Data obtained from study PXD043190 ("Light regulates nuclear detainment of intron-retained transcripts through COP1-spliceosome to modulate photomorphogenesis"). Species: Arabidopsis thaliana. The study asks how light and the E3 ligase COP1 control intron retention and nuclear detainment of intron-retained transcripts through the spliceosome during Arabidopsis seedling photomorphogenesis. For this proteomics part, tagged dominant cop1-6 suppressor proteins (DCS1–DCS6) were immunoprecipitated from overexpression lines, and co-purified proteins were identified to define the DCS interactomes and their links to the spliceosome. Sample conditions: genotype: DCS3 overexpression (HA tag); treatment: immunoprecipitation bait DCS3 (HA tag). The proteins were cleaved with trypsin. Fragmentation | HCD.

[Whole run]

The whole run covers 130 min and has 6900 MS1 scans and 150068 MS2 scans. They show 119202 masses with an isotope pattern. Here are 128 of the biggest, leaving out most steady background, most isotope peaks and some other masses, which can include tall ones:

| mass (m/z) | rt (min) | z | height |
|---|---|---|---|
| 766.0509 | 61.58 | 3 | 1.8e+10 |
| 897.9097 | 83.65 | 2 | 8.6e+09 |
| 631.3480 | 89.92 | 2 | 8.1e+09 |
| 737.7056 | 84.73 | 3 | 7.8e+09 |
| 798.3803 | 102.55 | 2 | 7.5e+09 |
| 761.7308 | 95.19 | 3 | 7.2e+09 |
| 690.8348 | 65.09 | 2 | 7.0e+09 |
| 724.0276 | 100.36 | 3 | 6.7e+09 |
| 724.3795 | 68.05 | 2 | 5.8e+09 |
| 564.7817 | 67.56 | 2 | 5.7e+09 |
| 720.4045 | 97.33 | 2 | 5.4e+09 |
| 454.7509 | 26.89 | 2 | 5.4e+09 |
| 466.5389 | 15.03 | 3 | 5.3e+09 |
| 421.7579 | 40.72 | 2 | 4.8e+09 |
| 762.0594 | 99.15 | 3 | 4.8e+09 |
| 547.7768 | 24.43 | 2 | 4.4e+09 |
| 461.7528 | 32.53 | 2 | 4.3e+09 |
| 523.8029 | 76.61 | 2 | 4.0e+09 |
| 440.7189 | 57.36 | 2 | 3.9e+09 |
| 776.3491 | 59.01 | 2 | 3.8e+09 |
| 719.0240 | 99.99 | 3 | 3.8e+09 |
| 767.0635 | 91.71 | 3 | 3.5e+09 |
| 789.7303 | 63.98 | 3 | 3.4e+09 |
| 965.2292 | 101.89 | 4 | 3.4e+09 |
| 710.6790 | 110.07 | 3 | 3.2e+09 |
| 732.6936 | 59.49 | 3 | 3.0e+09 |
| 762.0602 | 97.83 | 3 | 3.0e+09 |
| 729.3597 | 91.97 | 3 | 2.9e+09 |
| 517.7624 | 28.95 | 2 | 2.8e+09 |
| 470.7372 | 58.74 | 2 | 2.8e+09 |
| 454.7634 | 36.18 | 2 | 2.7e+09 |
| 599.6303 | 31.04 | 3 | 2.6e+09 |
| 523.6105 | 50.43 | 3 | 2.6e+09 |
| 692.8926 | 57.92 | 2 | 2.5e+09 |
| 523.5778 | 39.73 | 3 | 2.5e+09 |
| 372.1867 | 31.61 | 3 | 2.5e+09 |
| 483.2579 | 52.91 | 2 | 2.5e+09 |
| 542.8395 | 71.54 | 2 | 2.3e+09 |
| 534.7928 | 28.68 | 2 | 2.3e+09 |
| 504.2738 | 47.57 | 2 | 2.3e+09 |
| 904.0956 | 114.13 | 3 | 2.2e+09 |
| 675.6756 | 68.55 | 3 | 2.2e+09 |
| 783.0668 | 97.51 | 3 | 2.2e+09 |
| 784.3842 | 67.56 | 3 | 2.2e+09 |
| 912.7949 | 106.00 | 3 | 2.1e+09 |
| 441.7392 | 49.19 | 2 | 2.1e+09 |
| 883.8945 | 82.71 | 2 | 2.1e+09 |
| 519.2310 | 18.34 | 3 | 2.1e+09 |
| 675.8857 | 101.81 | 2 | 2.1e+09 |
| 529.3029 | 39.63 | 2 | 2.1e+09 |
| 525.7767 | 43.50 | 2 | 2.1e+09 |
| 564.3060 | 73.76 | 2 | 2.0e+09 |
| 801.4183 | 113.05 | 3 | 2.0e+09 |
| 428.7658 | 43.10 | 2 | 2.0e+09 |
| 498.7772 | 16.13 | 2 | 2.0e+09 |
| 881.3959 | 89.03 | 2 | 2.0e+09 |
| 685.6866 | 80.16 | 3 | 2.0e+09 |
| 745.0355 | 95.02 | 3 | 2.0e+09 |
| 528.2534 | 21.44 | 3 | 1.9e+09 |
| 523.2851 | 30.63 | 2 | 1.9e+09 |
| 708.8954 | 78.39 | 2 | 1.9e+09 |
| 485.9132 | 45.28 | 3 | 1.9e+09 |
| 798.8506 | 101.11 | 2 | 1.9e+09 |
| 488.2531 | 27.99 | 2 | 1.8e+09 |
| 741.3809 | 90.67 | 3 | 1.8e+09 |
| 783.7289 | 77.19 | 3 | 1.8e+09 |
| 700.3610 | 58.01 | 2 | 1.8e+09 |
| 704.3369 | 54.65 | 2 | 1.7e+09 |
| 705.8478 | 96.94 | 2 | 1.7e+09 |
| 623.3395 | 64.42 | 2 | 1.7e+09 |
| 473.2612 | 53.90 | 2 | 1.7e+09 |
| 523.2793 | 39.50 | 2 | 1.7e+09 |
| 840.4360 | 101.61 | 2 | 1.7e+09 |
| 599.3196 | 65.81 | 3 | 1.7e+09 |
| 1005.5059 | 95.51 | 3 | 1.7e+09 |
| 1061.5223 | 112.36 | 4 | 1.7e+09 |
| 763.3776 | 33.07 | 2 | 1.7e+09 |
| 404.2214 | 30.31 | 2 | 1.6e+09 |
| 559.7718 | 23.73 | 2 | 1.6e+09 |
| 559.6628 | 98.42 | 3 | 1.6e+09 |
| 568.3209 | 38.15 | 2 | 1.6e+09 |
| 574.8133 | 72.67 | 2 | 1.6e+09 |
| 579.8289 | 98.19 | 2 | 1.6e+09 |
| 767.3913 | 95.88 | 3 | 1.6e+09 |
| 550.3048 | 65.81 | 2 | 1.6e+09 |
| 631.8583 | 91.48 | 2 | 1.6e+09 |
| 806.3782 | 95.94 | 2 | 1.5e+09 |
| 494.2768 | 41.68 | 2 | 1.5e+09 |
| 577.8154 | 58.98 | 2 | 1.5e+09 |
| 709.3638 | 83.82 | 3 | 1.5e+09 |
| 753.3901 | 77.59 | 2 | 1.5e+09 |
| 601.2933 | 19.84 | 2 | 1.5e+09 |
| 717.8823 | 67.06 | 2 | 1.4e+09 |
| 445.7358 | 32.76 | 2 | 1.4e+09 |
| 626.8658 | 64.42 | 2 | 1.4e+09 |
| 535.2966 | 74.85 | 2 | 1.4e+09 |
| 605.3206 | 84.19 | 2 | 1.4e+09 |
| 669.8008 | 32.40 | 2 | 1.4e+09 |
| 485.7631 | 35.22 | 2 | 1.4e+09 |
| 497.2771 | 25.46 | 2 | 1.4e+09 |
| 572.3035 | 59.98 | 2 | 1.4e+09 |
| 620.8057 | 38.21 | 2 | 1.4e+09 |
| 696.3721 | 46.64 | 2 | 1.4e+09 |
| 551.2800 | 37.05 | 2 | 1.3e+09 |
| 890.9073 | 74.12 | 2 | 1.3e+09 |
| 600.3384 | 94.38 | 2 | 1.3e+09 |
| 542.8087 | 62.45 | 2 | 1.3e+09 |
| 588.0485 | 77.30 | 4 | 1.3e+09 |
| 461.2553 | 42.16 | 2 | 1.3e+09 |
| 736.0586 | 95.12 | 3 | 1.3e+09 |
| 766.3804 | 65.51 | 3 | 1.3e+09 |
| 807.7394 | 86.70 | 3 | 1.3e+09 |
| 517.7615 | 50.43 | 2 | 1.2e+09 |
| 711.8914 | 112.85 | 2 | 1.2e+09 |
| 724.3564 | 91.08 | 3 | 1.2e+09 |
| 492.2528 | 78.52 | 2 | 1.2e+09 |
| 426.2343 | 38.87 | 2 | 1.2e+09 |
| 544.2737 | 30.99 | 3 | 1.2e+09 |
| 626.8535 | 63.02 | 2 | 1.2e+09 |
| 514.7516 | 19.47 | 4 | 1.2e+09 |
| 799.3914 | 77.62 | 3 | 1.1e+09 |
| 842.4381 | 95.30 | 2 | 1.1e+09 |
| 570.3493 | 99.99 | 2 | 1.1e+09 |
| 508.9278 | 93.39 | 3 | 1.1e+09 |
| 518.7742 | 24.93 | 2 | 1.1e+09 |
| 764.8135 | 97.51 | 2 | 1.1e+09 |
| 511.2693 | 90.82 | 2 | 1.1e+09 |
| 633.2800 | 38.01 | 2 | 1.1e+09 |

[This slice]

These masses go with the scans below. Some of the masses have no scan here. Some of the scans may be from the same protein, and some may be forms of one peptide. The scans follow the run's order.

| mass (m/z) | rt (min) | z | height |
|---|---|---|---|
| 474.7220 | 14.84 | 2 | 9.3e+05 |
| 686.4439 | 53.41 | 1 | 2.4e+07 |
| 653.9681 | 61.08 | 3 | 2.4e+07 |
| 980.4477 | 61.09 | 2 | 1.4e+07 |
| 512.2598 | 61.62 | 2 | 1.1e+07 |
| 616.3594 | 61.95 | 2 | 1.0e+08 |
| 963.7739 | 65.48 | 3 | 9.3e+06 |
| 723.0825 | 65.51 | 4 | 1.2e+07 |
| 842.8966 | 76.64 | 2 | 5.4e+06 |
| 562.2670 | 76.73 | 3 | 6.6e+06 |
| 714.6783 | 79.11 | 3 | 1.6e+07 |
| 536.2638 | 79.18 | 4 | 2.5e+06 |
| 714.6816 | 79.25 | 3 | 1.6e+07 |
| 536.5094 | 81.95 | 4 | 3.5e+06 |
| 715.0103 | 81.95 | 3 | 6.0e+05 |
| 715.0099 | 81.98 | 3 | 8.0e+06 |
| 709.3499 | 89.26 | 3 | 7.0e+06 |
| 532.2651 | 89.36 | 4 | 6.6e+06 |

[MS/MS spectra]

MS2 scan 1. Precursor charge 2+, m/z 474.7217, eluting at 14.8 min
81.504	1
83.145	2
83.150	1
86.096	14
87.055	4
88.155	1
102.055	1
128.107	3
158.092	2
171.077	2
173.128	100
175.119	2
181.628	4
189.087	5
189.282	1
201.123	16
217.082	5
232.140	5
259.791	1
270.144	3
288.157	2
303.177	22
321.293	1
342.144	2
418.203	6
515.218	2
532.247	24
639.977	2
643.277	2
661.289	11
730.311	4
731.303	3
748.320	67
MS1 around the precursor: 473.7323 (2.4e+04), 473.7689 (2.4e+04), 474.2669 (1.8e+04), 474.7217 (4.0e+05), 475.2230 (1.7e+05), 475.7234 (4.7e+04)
Suggested sequence: SLSENDAGR - 0.99
Source protein: hypothetical protein (At2g30710, A0A178VNP5)
Identified fragments: 175.119 -> y_1, 232.140 -> y_2, 303.177 -> y_3, 418.203 -> y_4, 532.247 -> y_5, 661.289 -> y_6, 748.320 -> y_7, 201.123 -> b_2, 288.157 -> b_3, 158.092 -> y_1-17, 515.218 -> y_5-17, 643.277 -> y_6-18, 730.311 -> y_7-18, 270.144 -> b_3-18, 173.128 -> a_2, 189.087 -> internal SE-28, 217.082 -> internal SE, 86.096 -> immonium L/I, 87.055 -> immonium N, 102.055 -> immonium E

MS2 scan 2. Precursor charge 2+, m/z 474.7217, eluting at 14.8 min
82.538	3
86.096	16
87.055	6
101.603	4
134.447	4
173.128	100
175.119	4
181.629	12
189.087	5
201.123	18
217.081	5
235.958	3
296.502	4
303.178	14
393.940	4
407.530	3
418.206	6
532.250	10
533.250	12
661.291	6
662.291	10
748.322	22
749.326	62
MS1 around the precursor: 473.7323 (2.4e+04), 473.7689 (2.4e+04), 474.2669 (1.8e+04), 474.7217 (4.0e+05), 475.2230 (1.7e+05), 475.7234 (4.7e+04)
The same precursor as scan 1 and at about the same time. Shared peaks include scan 1's b_2, y_1, y_3, y_4, y_5, y_6 and y_7.
Suggested sequence: SLSENDAGR - 0.99
Source protein: hypothetical protein (At2g30710, A0A178VNP5)
Identified fragments: 175.119 -> y_1, 303.178 -> y_3, 418.206 -> y_4, 532.250 -> y_5, 661.291 -> y_6, 748.322 -> y_7, 201.123 -> b_2, 173.128 -> a_2, 189.087 -> internal SE-28, 217.081 -> internal SE, 86.096 -> immonium L/I, 87.055 -> immonium N

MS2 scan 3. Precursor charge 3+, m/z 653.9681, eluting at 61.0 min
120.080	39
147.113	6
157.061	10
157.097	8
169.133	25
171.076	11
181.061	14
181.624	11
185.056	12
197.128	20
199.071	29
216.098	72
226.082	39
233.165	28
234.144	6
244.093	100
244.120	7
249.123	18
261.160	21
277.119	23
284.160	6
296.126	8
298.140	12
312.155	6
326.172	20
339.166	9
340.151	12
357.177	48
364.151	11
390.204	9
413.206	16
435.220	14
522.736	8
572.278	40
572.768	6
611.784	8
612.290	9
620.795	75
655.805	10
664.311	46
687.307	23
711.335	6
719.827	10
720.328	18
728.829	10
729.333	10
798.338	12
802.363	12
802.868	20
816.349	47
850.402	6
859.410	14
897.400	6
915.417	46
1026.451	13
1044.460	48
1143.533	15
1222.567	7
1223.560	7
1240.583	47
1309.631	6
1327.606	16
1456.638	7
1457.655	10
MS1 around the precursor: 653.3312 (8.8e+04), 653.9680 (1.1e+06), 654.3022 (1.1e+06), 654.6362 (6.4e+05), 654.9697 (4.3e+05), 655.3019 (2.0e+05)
Suggested sequence: NELFESPVEVEDHNSSK - 0.99
Source protein: hypothetical protein (At2g30710, A0A178VNP5)
Identified fragments: 147.113 -> y_1, 234.144 -> y_2, 435.220 -> y_4, 572.278 -> y_5, 687.307 -> y_6, 816.349 -> y_7, 915.417 -> y_8, 1044.460 -> y_9, 522.736 -> y_9(2+), 1143.533 -> y_10, 1240.583 -> y_11, 620.795 -> y_11(2+), 1327.606 -> y_12, 664.311 -> y_12(2+), 728.829 -> y_13(2+), 802.363 -> y_14(2+), 244.093 -> b_2, 357.177 -> b_3, 720.328 -> b_6, 798.338 -> y_7-18, 897.400 -> y_8-18, 1026.451 -> y_9-18, 1222.567 -> y_11-18, 1223.560 -> y_11-17, 611.784 -> y_11-18(2+), 719.827 -> y_13-18(2+), 850.402 -> y_15-17(2+), 226.082 -> b_2-18, 339.166 -> b_3-18, 340.151 -> b_3-17, 216.098 -> a_2, 169.133 -> internal PV-28, 197.128 -> internal PV, 233.165 -> internal LF-28, 249.123 -> internal FE-28, 261.160 -> internal LF, 277.119 -> internal FE, 284.160 -> internal SPV, 326.172 -> internal PVE, 364.151 -> internal FES, 390.204 -> internal ELF, 413.206 -> internal ESPV, 120.080 -> immonium F, 612.290 -> y_11-18(2+) M+1, 729.333 -> y_13(2+) M+1, 802.868 -> y_14(2+) M+1

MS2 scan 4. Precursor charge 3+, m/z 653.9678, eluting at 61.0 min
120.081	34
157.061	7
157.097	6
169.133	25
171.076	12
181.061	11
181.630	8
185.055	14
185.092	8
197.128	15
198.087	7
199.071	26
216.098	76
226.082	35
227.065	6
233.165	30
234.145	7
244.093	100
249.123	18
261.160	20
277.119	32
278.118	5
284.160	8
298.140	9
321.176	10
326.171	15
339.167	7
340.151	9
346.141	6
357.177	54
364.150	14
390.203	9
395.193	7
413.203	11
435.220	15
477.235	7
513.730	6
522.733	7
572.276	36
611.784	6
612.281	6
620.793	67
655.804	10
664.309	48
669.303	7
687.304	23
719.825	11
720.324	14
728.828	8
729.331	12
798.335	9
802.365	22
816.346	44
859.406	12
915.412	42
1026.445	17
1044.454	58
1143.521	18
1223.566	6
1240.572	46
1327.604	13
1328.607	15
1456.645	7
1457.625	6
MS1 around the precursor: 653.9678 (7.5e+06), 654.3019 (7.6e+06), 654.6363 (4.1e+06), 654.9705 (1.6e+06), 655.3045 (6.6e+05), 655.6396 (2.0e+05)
Same precursor as scan 3 and at about the same time. The peaks in common include scan 3's y_9(2+), y_10, y_11, y_11(2+), y_12, y_12(2+), y_13(2+) and y_14(2+).
Suggested sequence: NELFESPVEVEDHNSSK - 0.99
Source protein: hypothetical protein (At2g30710, A0A178VNP5)
Identified fragments: 234.145 -> y_2, 321.176 -> y_3, 435.220 -> y_4, 572.276 -> y_5, 687.304 -> y_6, 816.346 -> y_7, 915.412 -> y_8, 1044.454 -> y_9, 522.733 -> y_9(2+), 1143.521 -> y_10, 1240.572 -> y_11, 620.793 -> y_11(2+), 1327.604 -> y_12, 664.309 -> y_12(2+), 1456.645 -> y_13, 728.828 -> y_13(2+), 802.365 -> y_14(2+), 244.093 -> b_2, 357.177 -> b_3, 720.324 -> b_6, 798.335 -> y_7-18, 1026.445 -> y_9-18, 513.730 -> y_9-18(2+), 1223.566 -> y_11-17, 611.784 -> y_11-18(2+), 612.281 -> y_11-17(2+), 719.825 -> y_13-18(2+), 226.082 -> b_2-18, 227.065 -> b_2-17, 339.167 -> b_3-18, 340.151 -> b_3-17, 216.098 -> a_2, 157.097 -> internal SP-28, 169.133 -> internal PV-28, 185.092 -> internal SP, 197.128 -> internal PV, 233.165 -> internal LF-28, 249.123 -> internal FE-28, 261.160 -> internal LF, 277.119 -> internal FE, 284.160 -> internal SPV, 326.171 -> internal PVE, 346.141 -> internal FES-18, 364.150 -> internal FES, 390.203 -> internal ELF, 413.203 -> internal ESPV, 477.235 -> internal LFES, 669.303 -> internal PVEVED, 120.081 -> immonium F, 729.331 -> y_13(2+) M+1, 1328.607 -> y_12 M+1

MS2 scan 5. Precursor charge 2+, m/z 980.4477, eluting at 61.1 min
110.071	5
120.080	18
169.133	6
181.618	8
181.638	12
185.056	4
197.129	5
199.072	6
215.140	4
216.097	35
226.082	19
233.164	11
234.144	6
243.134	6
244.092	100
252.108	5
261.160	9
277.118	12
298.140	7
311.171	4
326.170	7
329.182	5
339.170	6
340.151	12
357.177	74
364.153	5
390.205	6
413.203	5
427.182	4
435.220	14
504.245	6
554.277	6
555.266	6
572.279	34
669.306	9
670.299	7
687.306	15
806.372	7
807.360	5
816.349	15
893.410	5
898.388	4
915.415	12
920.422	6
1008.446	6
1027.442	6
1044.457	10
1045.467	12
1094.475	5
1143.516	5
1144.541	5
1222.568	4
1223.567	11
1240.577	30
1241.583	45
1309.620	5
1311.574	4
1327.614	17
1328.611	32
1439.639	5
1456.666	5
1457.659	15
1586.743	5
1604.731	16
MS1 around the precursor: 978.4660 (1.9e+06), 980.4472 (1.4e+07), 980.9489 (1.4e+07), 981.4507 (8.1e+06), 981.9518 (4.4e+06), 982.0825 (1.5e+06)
The same neutral mass as scan 4, in a different charge state and at about the same time. Shared peaks include that scan's y_6, y_7, y_8, y_9, y_10, y_11, y_12 and y_13.
Suggested sequence: NELFESPVEVEDHNSSK - 0.99
Source protein: hypothetical protein (At2g30710, A0A178VNP5)
Identified fragments: 234.144 -> y_2, 435.220 -> y_4, 572.279 -> y_5, 687.306 -> y_6, 816.349 -> y_7, 915.415 -> y_8, 1044.457 -> y_9, 1143.516 -> y_10, 1240.577 -> y_11, 1327.614 -> y_12, 1456.666 -> y_13, 244.092 -> b_2, 357.177 -> b_3, 504.245 -> b_4, 1144.541 -> b_10, 898.388 -> y_8-17, 1027.442 -> y_9-17, 1222.568 -> y_11-18, 1439.639 -> y_13-17, 226.082 -> b_2-18, 339.170 -> b_3-18, 340.151 -> b_3-17, 216.097 -> a_2, 329.182 -> a_3, 169.133 -> internal PV-28, 197.129 -> internal PV, 215.140 -> internal EL-28, 233.164 -> internal LF-28, 243.134 -> internal EL, 252.108 -> internal HN, 261.160 -> internal LF, 277.118 -> internal FE, 326.170 -> internal PVE, 364.153 -> internal FES, 390.205 -> internal ELF, 413.203 -> internal ESPV, 669.306 -> internal PVEVED, 110.071 -> immonium H, 120.080 -> immonium F, 1045.467 -> y_9 M+1, 1241.583 -> y_11 M+1

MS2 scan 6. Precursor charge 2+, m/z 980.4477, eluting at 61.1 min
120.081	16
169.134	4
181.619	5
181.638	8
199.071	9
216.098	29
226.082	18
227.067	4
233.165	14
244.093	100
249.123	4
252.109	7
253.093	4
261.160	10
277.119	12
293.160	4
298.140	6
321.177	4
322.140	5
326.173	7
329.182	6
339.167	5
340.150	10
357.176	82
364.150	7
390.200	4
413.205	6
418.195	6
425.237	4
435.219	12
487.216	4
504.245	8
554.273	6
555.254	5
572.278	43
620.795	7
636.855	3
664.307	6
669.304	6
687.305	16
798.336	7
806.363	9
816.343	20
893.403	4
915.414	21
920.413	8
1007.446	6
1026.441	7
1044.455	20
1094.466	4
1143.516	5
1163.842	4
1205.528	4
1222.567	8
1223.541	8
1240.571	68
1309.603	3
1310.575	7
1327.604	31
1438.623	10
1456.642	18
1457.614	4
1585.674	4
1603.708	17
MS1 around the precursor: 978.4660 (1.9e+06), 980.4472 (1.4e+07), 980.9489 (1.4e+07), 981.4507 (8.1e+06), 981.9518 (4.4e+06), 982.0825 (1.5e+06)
The same precursor as scan 5 and at about the same time. Shared peaks include that scan's y_6, y_7, y_8, y_9, y_10, y_11, y_12 and y_13.
Suggested sequence: NELFESPVEVEDHNSSK - 0.99
Source protein: hypothetical protein (At2g30710, A0A178VNP5)
Identified fragments: 321.177 -> y_3, 435.219 -> y_4, 572.278 -> y_5, 687.305 -> y_6, 816.343 -> y_7, 915.414 -> y_8, 1044.455 -> y_9, 1143.516 -> y_10, 1240.571 -> y_11, 620.795 -> y_11(2+), 1327.604 -> y_12, 664.307 -> y_12(2+), 1456.642 -> y_13, 1603.708 -> y_14, 244.093 -> b_2, 357.176 -> b_3, 504.245 -> b_4, 418.195 -> y_4-17, 554.273 -> y_5-18, 555.254 -> y_5-17, 669.304 -> y_6-18, 798.336 -> y_7-18, 1026.441 -> y_9-18, 1222.567 -> y_11-18, 1223.541 -> y_11-17, 1309.603 -> y_12-18, 1310.575 -> y_12-17, 1438.623 -> y_13-18, 226.082 -> b_2-18, 227.067 -> b_2-17, 339.167 -> b_3-18, 340.150 -> b_3-17, 487.216 -> b_4-17, 216.098 -> a_2, 329.182 -> a_3, 233.165 -> internal LF-28, 249.123 -> internal FE-28, 252.109 -> internal HN, 253.093 -> internal DH, 261.160 -> internal LF, 277.119 -> internal FE, 326.173 -> internal PVE, 364.150 -> internal FES, 390.200 -> internal ELF, 413.205 -> internal ESPV, 425.237 -> internal PVEV, 120.081 -> immonium F

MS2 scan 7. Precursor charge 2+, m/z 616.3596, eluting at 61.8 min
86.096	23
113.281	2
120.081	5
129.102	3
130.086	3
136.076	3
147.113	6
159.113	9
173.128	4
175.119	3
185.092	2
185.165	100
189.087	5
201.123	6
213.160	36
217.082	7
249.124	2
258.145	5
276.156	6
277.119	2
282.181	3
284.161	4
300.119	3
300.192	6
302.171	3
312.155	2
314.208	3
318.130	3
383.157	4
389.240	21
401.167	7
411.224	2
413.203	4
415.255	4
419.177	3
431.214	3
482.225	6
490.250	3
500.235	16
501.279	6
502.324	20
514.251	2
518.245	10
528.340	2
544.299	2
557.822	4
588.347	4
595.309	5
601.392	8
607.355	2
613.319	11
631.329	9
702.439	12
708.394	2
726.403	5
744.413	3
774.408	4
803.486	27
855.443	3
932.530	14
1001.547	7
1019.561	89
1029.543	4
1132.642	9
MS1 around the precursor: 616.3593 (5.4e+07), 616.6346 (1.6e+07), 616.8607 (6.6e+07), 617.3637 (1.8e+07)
Suggested sequence: VLSETTVILEK - 0.99
Source protein: hypothetical protein (At2g30710, A0A178VNP5)
Identified fragments: 147.113 -> y_1, 276.156 -> y_2, 389.240 -> y_3, 502.324 -> y_4, 601.392 -> y_5, 702.439 -> y_6, 803.486 -> y_7, 932.530 -> y_8, 1019.561 -> y_9, 1132.642 -> y_10, 213.160 -> b_2, 300.192 -> b_3, 631.329 -> b_6, 129.102 -> y_1-18, 130.086 -> y_1-17, 258.145 -> y_2-18, 1001.547 -> y_9-18, 501.279 -> y_9-18(2+), 557.822 -> y_10-18(2+), 282.181 -> b_3-18, 411.224 -> b_4-18, 613.319 -> b_6-18, 185.165 -> a_2, 607.355 -> precursor-18(2+), 173.128 -> internal LS-28, 189.087 -> internal SE-28, 201.123 -> internal LS, 217.082 -> internal SE, 284.161 -> internal TTV-18, 300.119 -> internal SET-18, 302.171 -> internal TTV, 314.208 -> internal TVI, 318.130 -> internal SET, 415.255 -> internal TTVI, 419.177 -> internal SETT, 431.214 -> internal LSET, 86.096 -> immonium L/I

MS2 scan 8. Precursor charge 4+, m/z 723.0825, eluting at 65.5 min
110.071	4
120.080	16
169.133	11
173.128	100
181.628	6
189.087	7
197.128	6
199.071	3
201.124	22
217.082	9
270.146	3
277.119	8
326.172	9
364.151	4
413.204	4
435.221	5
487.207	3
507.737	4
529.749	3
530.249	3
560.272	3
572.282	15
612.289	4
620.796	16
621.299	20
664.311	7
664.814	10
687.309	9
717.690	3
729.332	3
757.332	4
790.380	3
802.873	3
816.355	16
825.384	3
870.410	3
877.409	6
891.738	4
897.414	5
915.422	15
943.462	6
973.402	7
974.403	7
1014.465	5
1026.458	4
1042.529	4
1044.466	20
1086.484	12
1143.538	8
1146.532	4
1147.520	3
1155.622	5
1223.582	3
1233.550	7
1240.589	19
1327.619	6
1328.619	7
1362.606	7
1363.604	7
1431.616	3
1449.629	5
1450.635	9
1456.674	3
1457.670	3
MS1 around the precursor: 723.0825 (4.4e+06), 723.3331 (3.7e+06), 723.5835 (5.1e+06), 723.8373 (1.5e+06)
Relative to scan 3, the neutral mass is about 929.42 Da heavier. The peaks in common include that scan's y_6, y_7, y_8, y_10, y_11, y_11(2+), y_12 and y_12(2+).
Suggested sequence: SLSENDAGRNELFESPVEVEDHNSSK - 0.90
Source protein: hypothetical protein (At2g30710, A0A178VNP5)
Identified fragments: 435.221 -> y_4, 572.282 -> y_5, 687.309 -> y_6, 816.355 -> y_7, 915.422 -> y_8, 1143.538 -> y_10, 1240.589 -> y_11, 620.796 -> y_11(2+), 1327.619 -> y_12, 664.311 -> y_12(2+), 1456.674 -> y_13, 201.124 -> b_2, 1044.466 -> b_10, 825.384 -> b_15(2+), 1328.619 -> b_24(2+), 897.414 -> y_8-18, 1223.582 -> y_11-17, 612.289 -> y_11-17(2+), 270.146 -> b_3-18, 1026.458 -> b_10-18, 1363.604 -> b_25-17(2+), 173.128 -> a_2, 169.133 -> internal PV-28, 189.087 -> internal SE-28, 197.128 -> internal PV, 199.071 -> internal SE-18, 217.082 -> internal SE, 277.119 -> internal FE, 326.172 -> internal PVE, 364.151 -> internal FES, 413.204 -> internal ESPV, 110.071 -> immonium H, 120.080 -> immonium F, 621.299 -> y_11(2+) M+1, 664.814 -> y_12(2+) M+1, 1457.670 -> y_13 M+1

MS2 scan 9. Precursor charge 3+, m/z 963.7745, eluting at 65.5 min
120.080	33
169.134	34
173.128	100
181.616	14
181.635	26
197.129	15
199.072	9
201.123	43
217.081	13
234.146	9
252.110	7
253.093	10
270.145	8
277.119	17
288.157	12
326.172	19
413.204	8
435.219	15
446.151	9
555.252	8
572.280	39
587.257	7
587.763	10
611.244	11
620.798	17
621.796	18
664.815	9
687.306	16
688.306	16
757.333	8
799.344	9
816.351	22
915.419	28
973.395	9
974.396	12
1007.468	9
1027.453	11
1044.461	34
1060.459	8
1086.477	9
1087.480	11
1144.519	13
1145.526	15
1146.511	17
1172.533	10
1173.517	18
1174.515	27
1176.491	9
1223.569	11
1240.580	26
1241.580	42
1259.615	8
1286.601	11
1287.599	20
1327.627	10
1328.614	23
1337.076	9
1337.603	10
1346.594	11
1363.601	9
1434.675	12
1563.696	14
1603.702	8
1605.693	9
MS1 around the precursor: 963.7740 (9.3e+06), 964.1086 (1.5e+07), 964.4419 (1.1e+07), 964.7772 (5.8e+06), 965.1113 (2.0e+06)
Same neutral mass as scan 8, in a different charge state and at about the same time. Shared peaks include scan 8's y_4, y_5, y_6, y_7, y_8, y_11, y_11(2+) and y_12.
Suggested sequence: SLSENDAGRNELFESPVEVEDHNSSK - 0.99
Source protein: hypothetical protein (At2g30710, A0A178VNP5)
Identified fragments: 234.146 -> y_2, 435.219 -> y_4, 572.280 -> y_5, 687.306 -> y_6, 816.351 -> y_7, 915.419 -> y_8, 1240.580 -> y_11, 620.798 -> y_11(2+), 1327.627 -> y_12, 1603.702 -> y_14, 201.123 -> b_2, 288.157 -> b_3, 1044.461 -> b_10, 1173.517 -> b_11, 587.257 -> b_11(2+), 1286.601 -> b_12, 1328.614 -> b_24(2+), 555.252 -> y_5-17, 1223.569 -> y_11-17, 270.145 -> b_3-18, 1027.453 -> b_10-17, 1363.601 -> b_25-17(2+), 173.128 -> a_2, 1145.526 -> a_11, 169.134 -> internal PV-28, 197.129 -> internal PV, 199.072 -> internal SE-18, 217.081 -> internal SE, 252.110 -> internal HN, 253.093 -> internal DH, 277.119 -> internal FE, 326.172 -> internal PVE, 413.204 -> internal ESPV, 446.151 -> internal SEND, 120.080 -> immonium F, 587.763 -> b_11(2+) M+1

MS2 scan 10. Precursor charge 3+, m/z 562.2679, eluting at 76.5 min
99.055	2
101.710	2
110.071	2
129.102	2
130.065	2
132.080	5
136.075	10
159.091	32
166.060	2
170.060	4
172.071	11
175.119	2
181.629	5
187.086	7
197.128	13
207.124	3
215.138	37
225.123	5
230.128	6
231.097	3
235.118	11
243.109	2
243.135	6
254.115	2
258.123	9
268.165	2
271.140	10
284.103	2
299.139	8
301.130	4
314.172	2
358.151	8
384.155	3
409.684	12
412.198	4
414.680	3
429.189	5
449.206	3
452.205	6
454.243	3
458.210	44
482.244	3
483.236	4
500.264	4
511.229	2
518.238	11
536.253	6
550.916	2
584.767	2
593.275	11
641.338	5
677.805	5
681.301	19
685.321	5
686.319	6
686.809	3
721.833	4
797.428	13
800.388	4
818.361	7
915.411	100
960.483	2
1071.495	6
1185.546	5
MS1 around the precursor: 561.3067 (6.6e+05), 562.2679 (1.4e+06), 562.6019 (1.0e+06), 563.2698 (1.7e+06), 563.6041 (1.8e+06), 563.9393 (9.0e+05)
Suggested sequence: ELAWNGVPHYMRPD - 0.99
Source protein: hypothetical protein (At2g30710, A0A178VNP5)
Identified fragments: 231.097 -> y_2, 518.238 -> y_4, 681.301 -> y_5, 818.361 -> y_6, 409.684 -> y_6(2+), 915.411 -> y_7, 458.210 -> y_7(2+), 1071.495 -> y_9, 536.253 -> y_9(2+), 1185.546 -> y_10, 593.275 -> y_10(2+), 686.319 -> y_11(2+), 721.833 -> y_12(2+), 243.135 -> b_2, 314.172 -> b_3, 449.206 -> y_7-18(2+), 584.767 -> y_10-17(2+), 677.805 -> y_11-17(2+), 225.123 -> b_2-18, 215.138 -> a_2, 172.071 -> internal NG, 197.128 -> internal VP, 207.124 -> internal PH-28, 230.128 -> internal AW-28, 235.118 -> internal PH, 258.123 -> internal AW, 271.140 -> internal NGV, 301.130 -> internal WN, 358.151 -> internal WNG, 429.189 -> internal AWNG, 685.321 -> internal PHYMR, 110.071 -> immonium H, 136.075 -> immonium Y, 159.091 -> immonium W

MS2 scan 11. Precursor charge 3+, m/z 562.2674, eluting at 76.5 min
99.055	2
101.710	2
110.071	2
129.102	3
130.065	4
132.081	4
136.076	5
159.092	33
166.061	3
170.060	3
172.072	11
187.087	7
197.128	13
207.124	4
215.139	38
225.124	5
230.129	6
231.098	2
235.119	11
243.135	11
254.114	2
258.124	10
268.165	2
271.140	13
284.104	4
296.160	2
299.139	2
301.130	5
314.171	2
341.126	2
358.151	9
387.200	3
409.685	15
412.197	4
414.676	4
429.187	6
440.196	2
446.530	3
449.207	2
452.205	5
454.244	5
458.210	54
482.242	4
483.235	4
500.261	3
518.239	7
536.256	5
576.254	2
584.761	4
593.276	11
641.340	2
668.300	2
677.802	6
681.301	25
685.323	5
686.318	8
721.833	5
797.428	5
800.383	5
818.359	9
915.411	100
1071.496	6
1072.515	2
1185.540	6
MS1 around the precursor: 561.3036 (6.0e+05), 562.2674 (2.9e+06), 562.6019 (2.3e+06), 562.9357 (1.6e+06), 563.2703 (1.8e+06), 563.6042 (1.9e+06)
The same precursor as scan 10 and at about the same time. The peaks in common include scan 10's y_7, y_7(2+), y_9, y_9(2+), y_10, y_10(2+), y_11(2+) and y_12(2+).
Suggested sequence: ELAWNGVPHYMRPD - 0.99
Source protein: hypothetical protein (At2g30710, A0A178VNP5)
Identified fragments: 231.098 -> y_2, 387.200 -> y_3, 518.239 -> y_4, 681.301 -> y_5, 818.359 -> y_6, 409.685 -> y_6(2+), 915.411 -> y_7, 458.210 -> y_7(2+), 1071.496 -> y_9, 536.256 -> y_9(2+), 1185.540 -> y_10, 593.276 -> y_10(2+), 686.318 -> y_11(2+), 721.833 -> y_12(2+), 243.135 -> b_2, 314.171 -> b_3, 449.207 -> y_7-18(2+), 584.761 -> y_10-17(2+), 677.802 -> y_11-17(2+), 225.124 -> b_2-18, 296.160 -> b_3-18, 482.242 -> b_4-18, 215.139 -> a_2, 172.072 -> internal NG, 197.128 -> internal VP, 207.124 -> internal PH-28, 230.129 -> internal AW-28, 235.119 -> internal PH, 258.124 -> internal AW, 271.140 -> internal NGV, 301.130 -> internal WN, 358.151 -> internal WNG, 429.187 -> internal AWNG, 685.323 -> internal PHYMR, 110.071 -> immonium H, 136.076 -> immonium Y, 159.092 -> immonium W

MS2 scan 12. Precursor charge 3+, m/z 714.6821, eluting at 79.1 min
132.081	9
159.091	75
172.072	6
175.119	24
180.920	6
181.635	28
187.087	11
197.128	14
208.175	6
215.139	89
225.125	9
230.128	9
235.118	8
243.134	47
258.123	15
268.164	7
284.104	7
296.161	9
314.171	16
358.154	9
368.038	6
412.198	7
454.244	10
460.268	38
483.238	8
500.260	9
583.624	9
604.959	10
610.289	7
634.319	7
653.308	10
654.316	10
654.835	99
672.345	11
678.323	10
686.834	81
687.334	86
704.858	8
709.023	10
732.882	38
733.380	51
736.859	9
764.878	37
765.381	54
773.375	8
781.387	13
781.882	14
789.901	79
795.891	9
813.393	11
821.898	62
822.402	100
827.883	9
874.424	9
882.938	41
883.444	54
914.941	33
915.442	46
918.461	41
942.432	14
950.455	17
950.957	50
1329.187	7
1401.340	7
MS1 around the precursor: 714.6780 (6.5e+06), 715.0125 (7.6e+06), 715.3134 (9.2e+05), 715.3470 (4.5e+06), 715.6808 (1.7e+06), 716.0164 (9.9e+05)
Compared with scan 10, this peptide measures about 457.24 Da heavier. Shared peaks include that scan's b_2 and b_3. Shifted by that mass, divided by the ion's charge: that scan's y_7(2+) to 686.834 (y_10(2+) here), y_9(2+) to 764.878 (y_12(2+) here), y_10(2+) to 821.898 (y_13(2+) here), y_11(2+) to 914.941 (y_14(2+) here), y_12(2+) to 950.455 (y_15(2+) here).
Suggested sequence: ELAWNGVPHYM[Oxidation]RPDVWR - 0.99
Source protein: hypothetical protein (At2g30710, A0A178VNP5)
Identified fragments: 175.119 -> y_1, 460.268 -> y_3, 672.345 -> y_5, 686.834 -> y_10(2+), 764.878 -> y_12(2+), 821.898 -> y_13(2+), 914.941 -> y_14(2+), 950.455 -> y_15(2+), 243.134 -> b_2, 314.171 -> b_3, 654.835 -> y_10-64(2+), 678.323 -> y_10-17(2+), 732.882 -> y_12-64(2+), 789.901 -> y_13-64(2+), 813.393 -> y_13-17(2+), 882.938 -> y_14-64(2+), 918.461 -> y_15-64(2+), 225.125 -> b_2-18, 296.161 -> b_3-18, 653.308 -> b_6-18, 215.139 -> a_2, 358.154 -> internal WNG, 159.091 -> immonium W, 687.334 -> y_10(2+) M+1, 733.380 -> y_12-64(2+) M+1, 765.381 -> y_12(2+) M+1, 822.402 -> y_13(2+) M+1, 883.444 -> y_14-64(2+) M+1, 915.442 -> y_14(2+) M+1

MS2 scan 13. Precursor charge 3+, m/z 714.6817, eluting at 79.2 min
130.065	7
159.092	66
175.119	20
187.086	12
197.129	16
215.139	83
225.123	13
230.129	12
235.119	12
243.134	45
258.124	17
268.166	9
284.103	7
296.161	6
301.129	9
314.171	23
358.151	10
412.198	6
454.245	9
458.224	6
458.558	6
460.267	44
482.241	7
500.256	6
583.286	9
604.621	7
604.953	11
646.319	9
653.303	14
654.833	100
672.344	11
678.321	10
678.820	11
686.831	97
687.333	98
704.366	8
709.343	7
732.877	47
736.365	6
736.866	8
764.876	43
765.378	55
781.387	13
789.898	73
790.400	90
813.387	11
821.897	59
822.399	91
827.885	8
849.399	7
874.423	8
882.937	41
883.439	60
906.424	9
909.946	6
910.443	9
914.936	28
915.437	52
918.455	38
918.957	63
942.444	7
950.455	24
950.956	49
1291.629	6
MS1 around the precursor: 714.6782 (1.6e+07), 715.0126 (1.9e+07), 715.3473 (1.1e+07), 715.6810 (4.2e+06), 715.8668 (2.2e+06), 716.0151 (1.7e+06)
The same precursor as scan 12 and at about the same time. Recurring here: that scan's y_1, y_3, y_5, y_10(2+), y_12(2+), y_13(2+), y_14(2+) and y_15(2+).
Suggested sequence: ELAWNGVPHYM[Oxidation]RPDVWR - 0.99
Source protein: hypothetical protein (At2g30710, A0A178VNP5)
Identified fragments: 175.119 -> y_1, 460.267 -> y_3, 672.344 -> y_5, 686.831 -> y_10(2+), 736.365 -> y_11(2+), 764.876 -> y_12(2+), 821.897 -> y_13(2+), 914.936 -> y_14(2+), 950.455 -> y_15(2+), 243.134 -> b_2, 314.171 -> b_3, 654.833 -> y_10-64(2+), 678.321 -> y_10-17(2+), 704.366 -> y_11-64(2+), 732.877 -> y_12-64(2+), 789.898 -> y_13-64(2+), 813.387 -> y_13-17(2+), 882.937 -> y_14-64(2+), 906.424 -> y_14-17(2+), 918.455 -> y_15-64(2+), 225.123 -> b_2-18, 296.161 -> b_3-18, 482.241 -> b_4-18, 653.303 -> b_6-18, 215.139 -> a_2, 358.151 -> internal WNG, 159.092 -> immonium W, 678.820 -> y_10-17(2+) M+1, 687.333 -> y_10(2+) M+1, 736.866 -> y_11(2+) M+1, 765.378 -> y_12(2+) M+1, 790.400 -> y_13-64(2+) M+1, 822.399 -> y_13(2+) M+1, 883.439 -> y_14-64(2+) M+1, 915.437 -> y_14(2+) M+1, 918.957 -> y_15-64(2+) M+1, 950.956 -> y_15(2+) M+1

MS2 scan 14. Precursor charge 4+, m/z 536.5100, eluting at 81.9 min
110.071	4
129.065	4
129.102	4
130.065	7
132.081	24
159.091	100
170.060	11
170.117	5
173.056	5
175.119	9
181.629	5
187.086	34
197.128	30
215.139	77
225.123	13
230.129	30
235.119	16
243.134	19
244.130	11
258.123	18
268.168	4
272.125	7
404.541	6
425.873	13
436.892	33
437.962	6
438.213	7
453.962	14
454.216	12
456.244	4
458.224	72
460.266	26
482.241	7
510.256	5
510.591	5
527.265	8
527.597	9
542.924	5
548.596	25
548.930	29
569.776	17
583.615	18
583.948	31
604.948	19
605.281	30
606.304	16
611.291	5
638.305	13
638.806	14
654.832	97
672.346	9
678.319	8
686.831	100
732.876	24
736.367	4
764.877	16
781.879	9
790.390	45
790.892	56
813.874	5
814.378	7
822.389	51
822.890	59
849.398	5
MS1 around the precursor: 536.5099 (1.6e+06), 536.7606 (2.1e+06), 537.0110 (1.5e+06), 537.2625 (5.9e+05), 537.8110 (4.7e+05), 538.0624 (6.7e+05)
Against scan 12, the neutral mass is about 0.99 Da heavier. The peaks in common include scan 12's b_2, y_1, y_3, y_5, y_10(2+) and y_12(2+). Shifted by that mass, divided by the ion's charge: that scan's y_13(2+) to 822.389.
Suggested sequence: ELAWN[Deamidated]GVPHYM[Oxidation]RPDVWR - 0.90
Source protein: hypothetical protein (At2g30710, A0A178VNP5)
Identified fragments: 175.119 -> y_1, 460.266 -> y_3, 672.346 -> y_5, 569.776 -> y_8(2+), 638.305 -> y_9(2+), 425.873 -> y_9(3+), 686.831 -> y_10(2+), 458.224 -> y_10(3+), 736.367 -> y_11(2+), 764.877 -> y_12(2+), 510.256 -> y_12(3+), 822.389 -> y_13(2+), 548.596 -> y_13(3+), 243.134 -> b_2, 606.304 -> y_9-64(2+), 654.832 -> y_10-64(2+), 678.319 -> y_10-17(2+), 732.876 -> y_12-64(2+), 790.390 -> y_13-64(2+), 813.874 -> y_13-17(2+), 225.123 -> b_2-18, 482.241 -> b_4-18, 215.139 -> a_2, 173.056 -> internal N[Deamidated]G, 197.128 -> internal VP, 230.129 -> internal AW-28, 235.119 -> internal PH, 258.123 -> internal AW, 272.125 -> internal N[Deamidated]GV, 110.071 -> immonium H, 159.091 -> immonium W, 510.591 -> y_12(3+) M+1, 548.930 -> y_13(3+) M+1, 638.806 -> y_9(2+) M+1, 790.892 -> y_13-64(2+) M+1, 814.378 -> y_13-17(2+) M+1, 822.890 -> y_13(2+) M+1

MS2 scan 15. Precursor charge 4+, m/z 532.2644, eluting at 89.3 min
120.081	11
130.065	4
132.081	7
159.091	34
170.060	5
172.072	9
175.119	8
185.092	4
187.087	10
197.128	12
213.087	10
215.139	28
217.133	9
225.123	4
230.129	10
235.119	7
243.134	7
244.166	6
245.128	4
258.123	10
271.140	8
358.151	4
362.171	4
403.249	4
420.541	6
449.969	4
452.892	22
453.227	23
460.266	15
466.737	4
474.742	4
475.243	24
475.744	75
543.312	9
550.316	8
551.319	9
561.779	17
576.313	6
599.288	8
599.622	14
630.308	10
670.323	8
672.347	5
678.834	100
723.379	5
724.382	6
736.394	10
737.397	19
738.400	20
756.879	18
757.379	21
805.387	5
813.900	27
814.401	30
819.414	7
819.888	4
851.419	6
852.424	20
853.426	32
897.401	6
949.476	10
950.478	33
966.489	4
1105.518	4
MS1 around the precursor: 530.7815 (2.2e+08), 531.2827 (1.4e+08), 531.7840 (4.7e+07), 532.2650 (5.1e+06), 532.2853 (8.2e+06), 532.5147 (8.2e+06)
Compared with scan 13, this peptide measures about 15.99 Da lighter. The peaks in common include that scan's b_2, y_1, y_3 and y_5. Shifted by that mass, divided by the ion's charge: that scan's y_10(2+) to 678.834, y_12(2+) to 756.879, y_13(2+) to 813.900.
Suggested sequence: ELAWNGVPHYMRPDVWR - 0.99
Source protein: hypothetical protein (At2g30710, A0A178VNP5)
Identified fragments: 175.119 -> y_1, 460.266 -> y_3, 672.347 -> y_5, 561.779 -> y_8(2+), 630.308 -> y_9(2+), 420.541 -> y_9(3+), 678.834 -> y_10(2+), 452.892 -> y_10(3+), 756.879 -> y_12(2+), 813.900 -> y_13(2+), 243.134 -> b_2, 1105.518 -> y_8-17, 670.323 -> y_10-17(2+), 805.387 -> y_13-17(2+), 225.123 -> b_2-18, 215.139 -> a_2, 271.140 -> internal NGV, 358.151 -> internal WNG, 159.091 -> immonium W, 453.227 -> y_10(3+) M+1, 757.379 -> y_12(2+) M+1, 814.401 -> y_13(2+) M+1

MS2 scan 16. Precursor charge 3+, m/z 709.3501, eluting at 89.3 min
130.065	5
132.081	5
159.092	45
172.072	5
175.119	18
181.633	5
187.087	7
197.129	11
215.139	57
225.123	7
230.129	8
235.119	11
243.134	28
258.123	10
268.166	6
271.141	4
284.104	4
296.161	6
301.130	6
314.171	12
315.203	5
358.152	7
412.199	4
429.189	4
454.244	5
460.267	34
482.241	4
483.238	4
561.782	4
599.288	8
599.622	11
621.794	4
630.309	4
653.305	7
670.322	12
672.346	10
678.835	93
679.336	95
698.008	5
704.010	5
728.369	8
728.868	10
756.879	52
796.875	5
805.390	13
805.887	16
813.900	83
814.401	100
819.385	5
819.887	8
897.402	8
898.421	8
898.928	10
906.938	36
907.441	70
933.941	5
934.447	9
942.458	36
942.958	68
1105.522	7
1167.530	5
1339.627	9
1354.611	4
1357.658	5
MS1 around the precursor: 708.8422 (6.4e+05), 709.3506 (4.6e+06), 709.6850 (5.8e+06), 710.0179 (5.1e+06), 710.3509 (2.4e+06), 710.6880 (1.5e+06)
Same neutral mass as scan 15, in a different charge state and at about the same time. Recurring here: scan 15's y_1, y_3, y_5, y_8(2+), y_9(2+), y_10(2+), y_12(2+) and y_13(2+).
Suggested sequence: ELAWNGVPHYMRPDVWR - 0.99
Source protein: hypothetical protein (At2g30710, A0A178VNP5)
Identified fragments: 175.119 -> y_1, 460.267 -> y_3, 672.346 -> y_5, 561.782 -> y_8(2+), 630.309 -> y_9(2+), 678.835 -> y_10(2+), 728.369 -> y_11(2+), 756.879 -> y_12(2+), 813.900 -> y_13(2+), 906.938 -> y_14(2+), 942.458 -> y_15(2+), 243.134 -> b_2, 314.171 -> b_3, 1105.522 -> y_8-17, 621.794 -> y_9-17(2+), 1339.627 -> y_10-17, 670.322 -> y_10-17(2+), 805.390 -> y_13-17(2+), 898.421 -> y_14-17(2+), 933.941 -> y_15-17(2+), 225.123 -> b_2-18, 296.161 -> b_3-18, 482.241 -> b_4-18, 653.305 -> b_6-18, 215.139 -> a_2, 172.072 -> internal NG, 197.129 -> internal VP, 230.129 -> internal AW-28, 235.119 -> internal PH, 258.123 -> internal AW, 271.141 -> internal NGV, 301.130 -> internal WN, 358.152 -> internal WNG, 429.189 -> internal AWNG, 159.092 -> immonium W, 679.336 -> y_10(2+) M+1, 728.868 -> y_11(2+) M+1, 805.887 -> y_13-17(2+) M+1, 814.401 -> y_13(2+) M+1, 898.928 -> y_14-17(2+) M+1, 907.441 -> y_14(2+) M+1, 934.447 -> y_15-17(2+) M+1, 942.958 -> y_15(2+) M+1

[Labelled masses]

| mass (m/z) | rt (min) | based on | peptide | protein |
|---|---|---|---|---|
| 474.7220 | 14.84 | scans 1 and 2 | SLSENDAGR | hypothetical protein (A0A178VNP5) |
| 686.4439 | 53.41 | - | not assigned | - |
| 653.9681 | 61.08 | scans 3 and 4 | NELFESPVEVEDHNSSK | hypothetical protein (A0A178VNP5) |
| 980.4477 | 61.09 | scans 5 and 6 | NELFESPVEVEDHNSSK | hypothetical protein (A0A178VNP5) |
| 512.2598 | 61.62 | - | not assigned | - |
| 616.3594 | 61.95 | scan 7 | VLSETTVILEK | hypothetical protein (A0A178VNP5) |
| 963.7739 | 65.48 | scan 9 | SLSENDAGRNELFESPVEVEDHNSSK | hypothetical protein (A0A178VNP5) |
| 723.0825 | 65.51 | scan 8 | SLSENDAGRNELFESPVEVEDHNSSK | hypothetical protein (A0A178VNP5) |
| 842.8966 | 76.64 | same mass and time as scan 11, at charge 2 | ELAWNGVPHYMRPD | hypothetical protein (A0A178VNP5) |
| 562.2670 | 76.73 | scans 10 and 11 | ELAWNGVPHYMRPD | hypothetical protein (A0A178VNP5) |
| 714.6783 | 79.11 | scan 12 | ELAWNGVPHYM[Oxidation]RPDVWR | hypothetical protein (A0A178VNP5) |
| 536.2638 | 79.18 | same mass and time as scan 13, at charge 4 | ELAWNGVPHYM[Oxidation]RPDVWR | hypothetical protein (A0A178VNP5) |
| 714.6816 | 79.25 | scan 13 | ELAWNGVPHYM[Oxidation]RPDVWR | hypothetical protein (A0A178VNP5) |
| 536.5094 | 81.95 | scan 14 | ELAWN[Deamidated]GVPHYM[Oxidation]RPDVWR | hypothetical protein (A0A178VNP5) |
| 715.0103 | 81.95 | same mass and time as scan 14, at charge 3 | ELAWN[Deamidated]GVPHYM[Oxidation]RPDVWR | hypothetical protein (A0A178VNP5) |
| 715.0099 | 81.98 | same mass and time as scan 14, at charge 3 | ELAWN[Deamidated]GVPHYM[Oxidation]RPDVWR | hypothetical protein (A0A178VNP5) |
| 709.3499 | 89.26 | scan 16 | ELAWNGVPHYMRPDVWR | hypothetical protein (A0A178VNP5) |
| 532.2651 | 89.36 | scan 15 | ELAWNGVPHYMRPDVWR | hypothetical protein (A0A178VNP5) |

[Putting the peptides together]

- Scans 1, 2, 3, 4, 5, 6, 7, 8, 9, 10, 11, 12, 13, 14, 15 and 16: 6 peptides of hypothetical protein (At2g30710, A0A178VNP5). These scans cover residues 56-81, 125-135 and 138-154 of its 440 residues.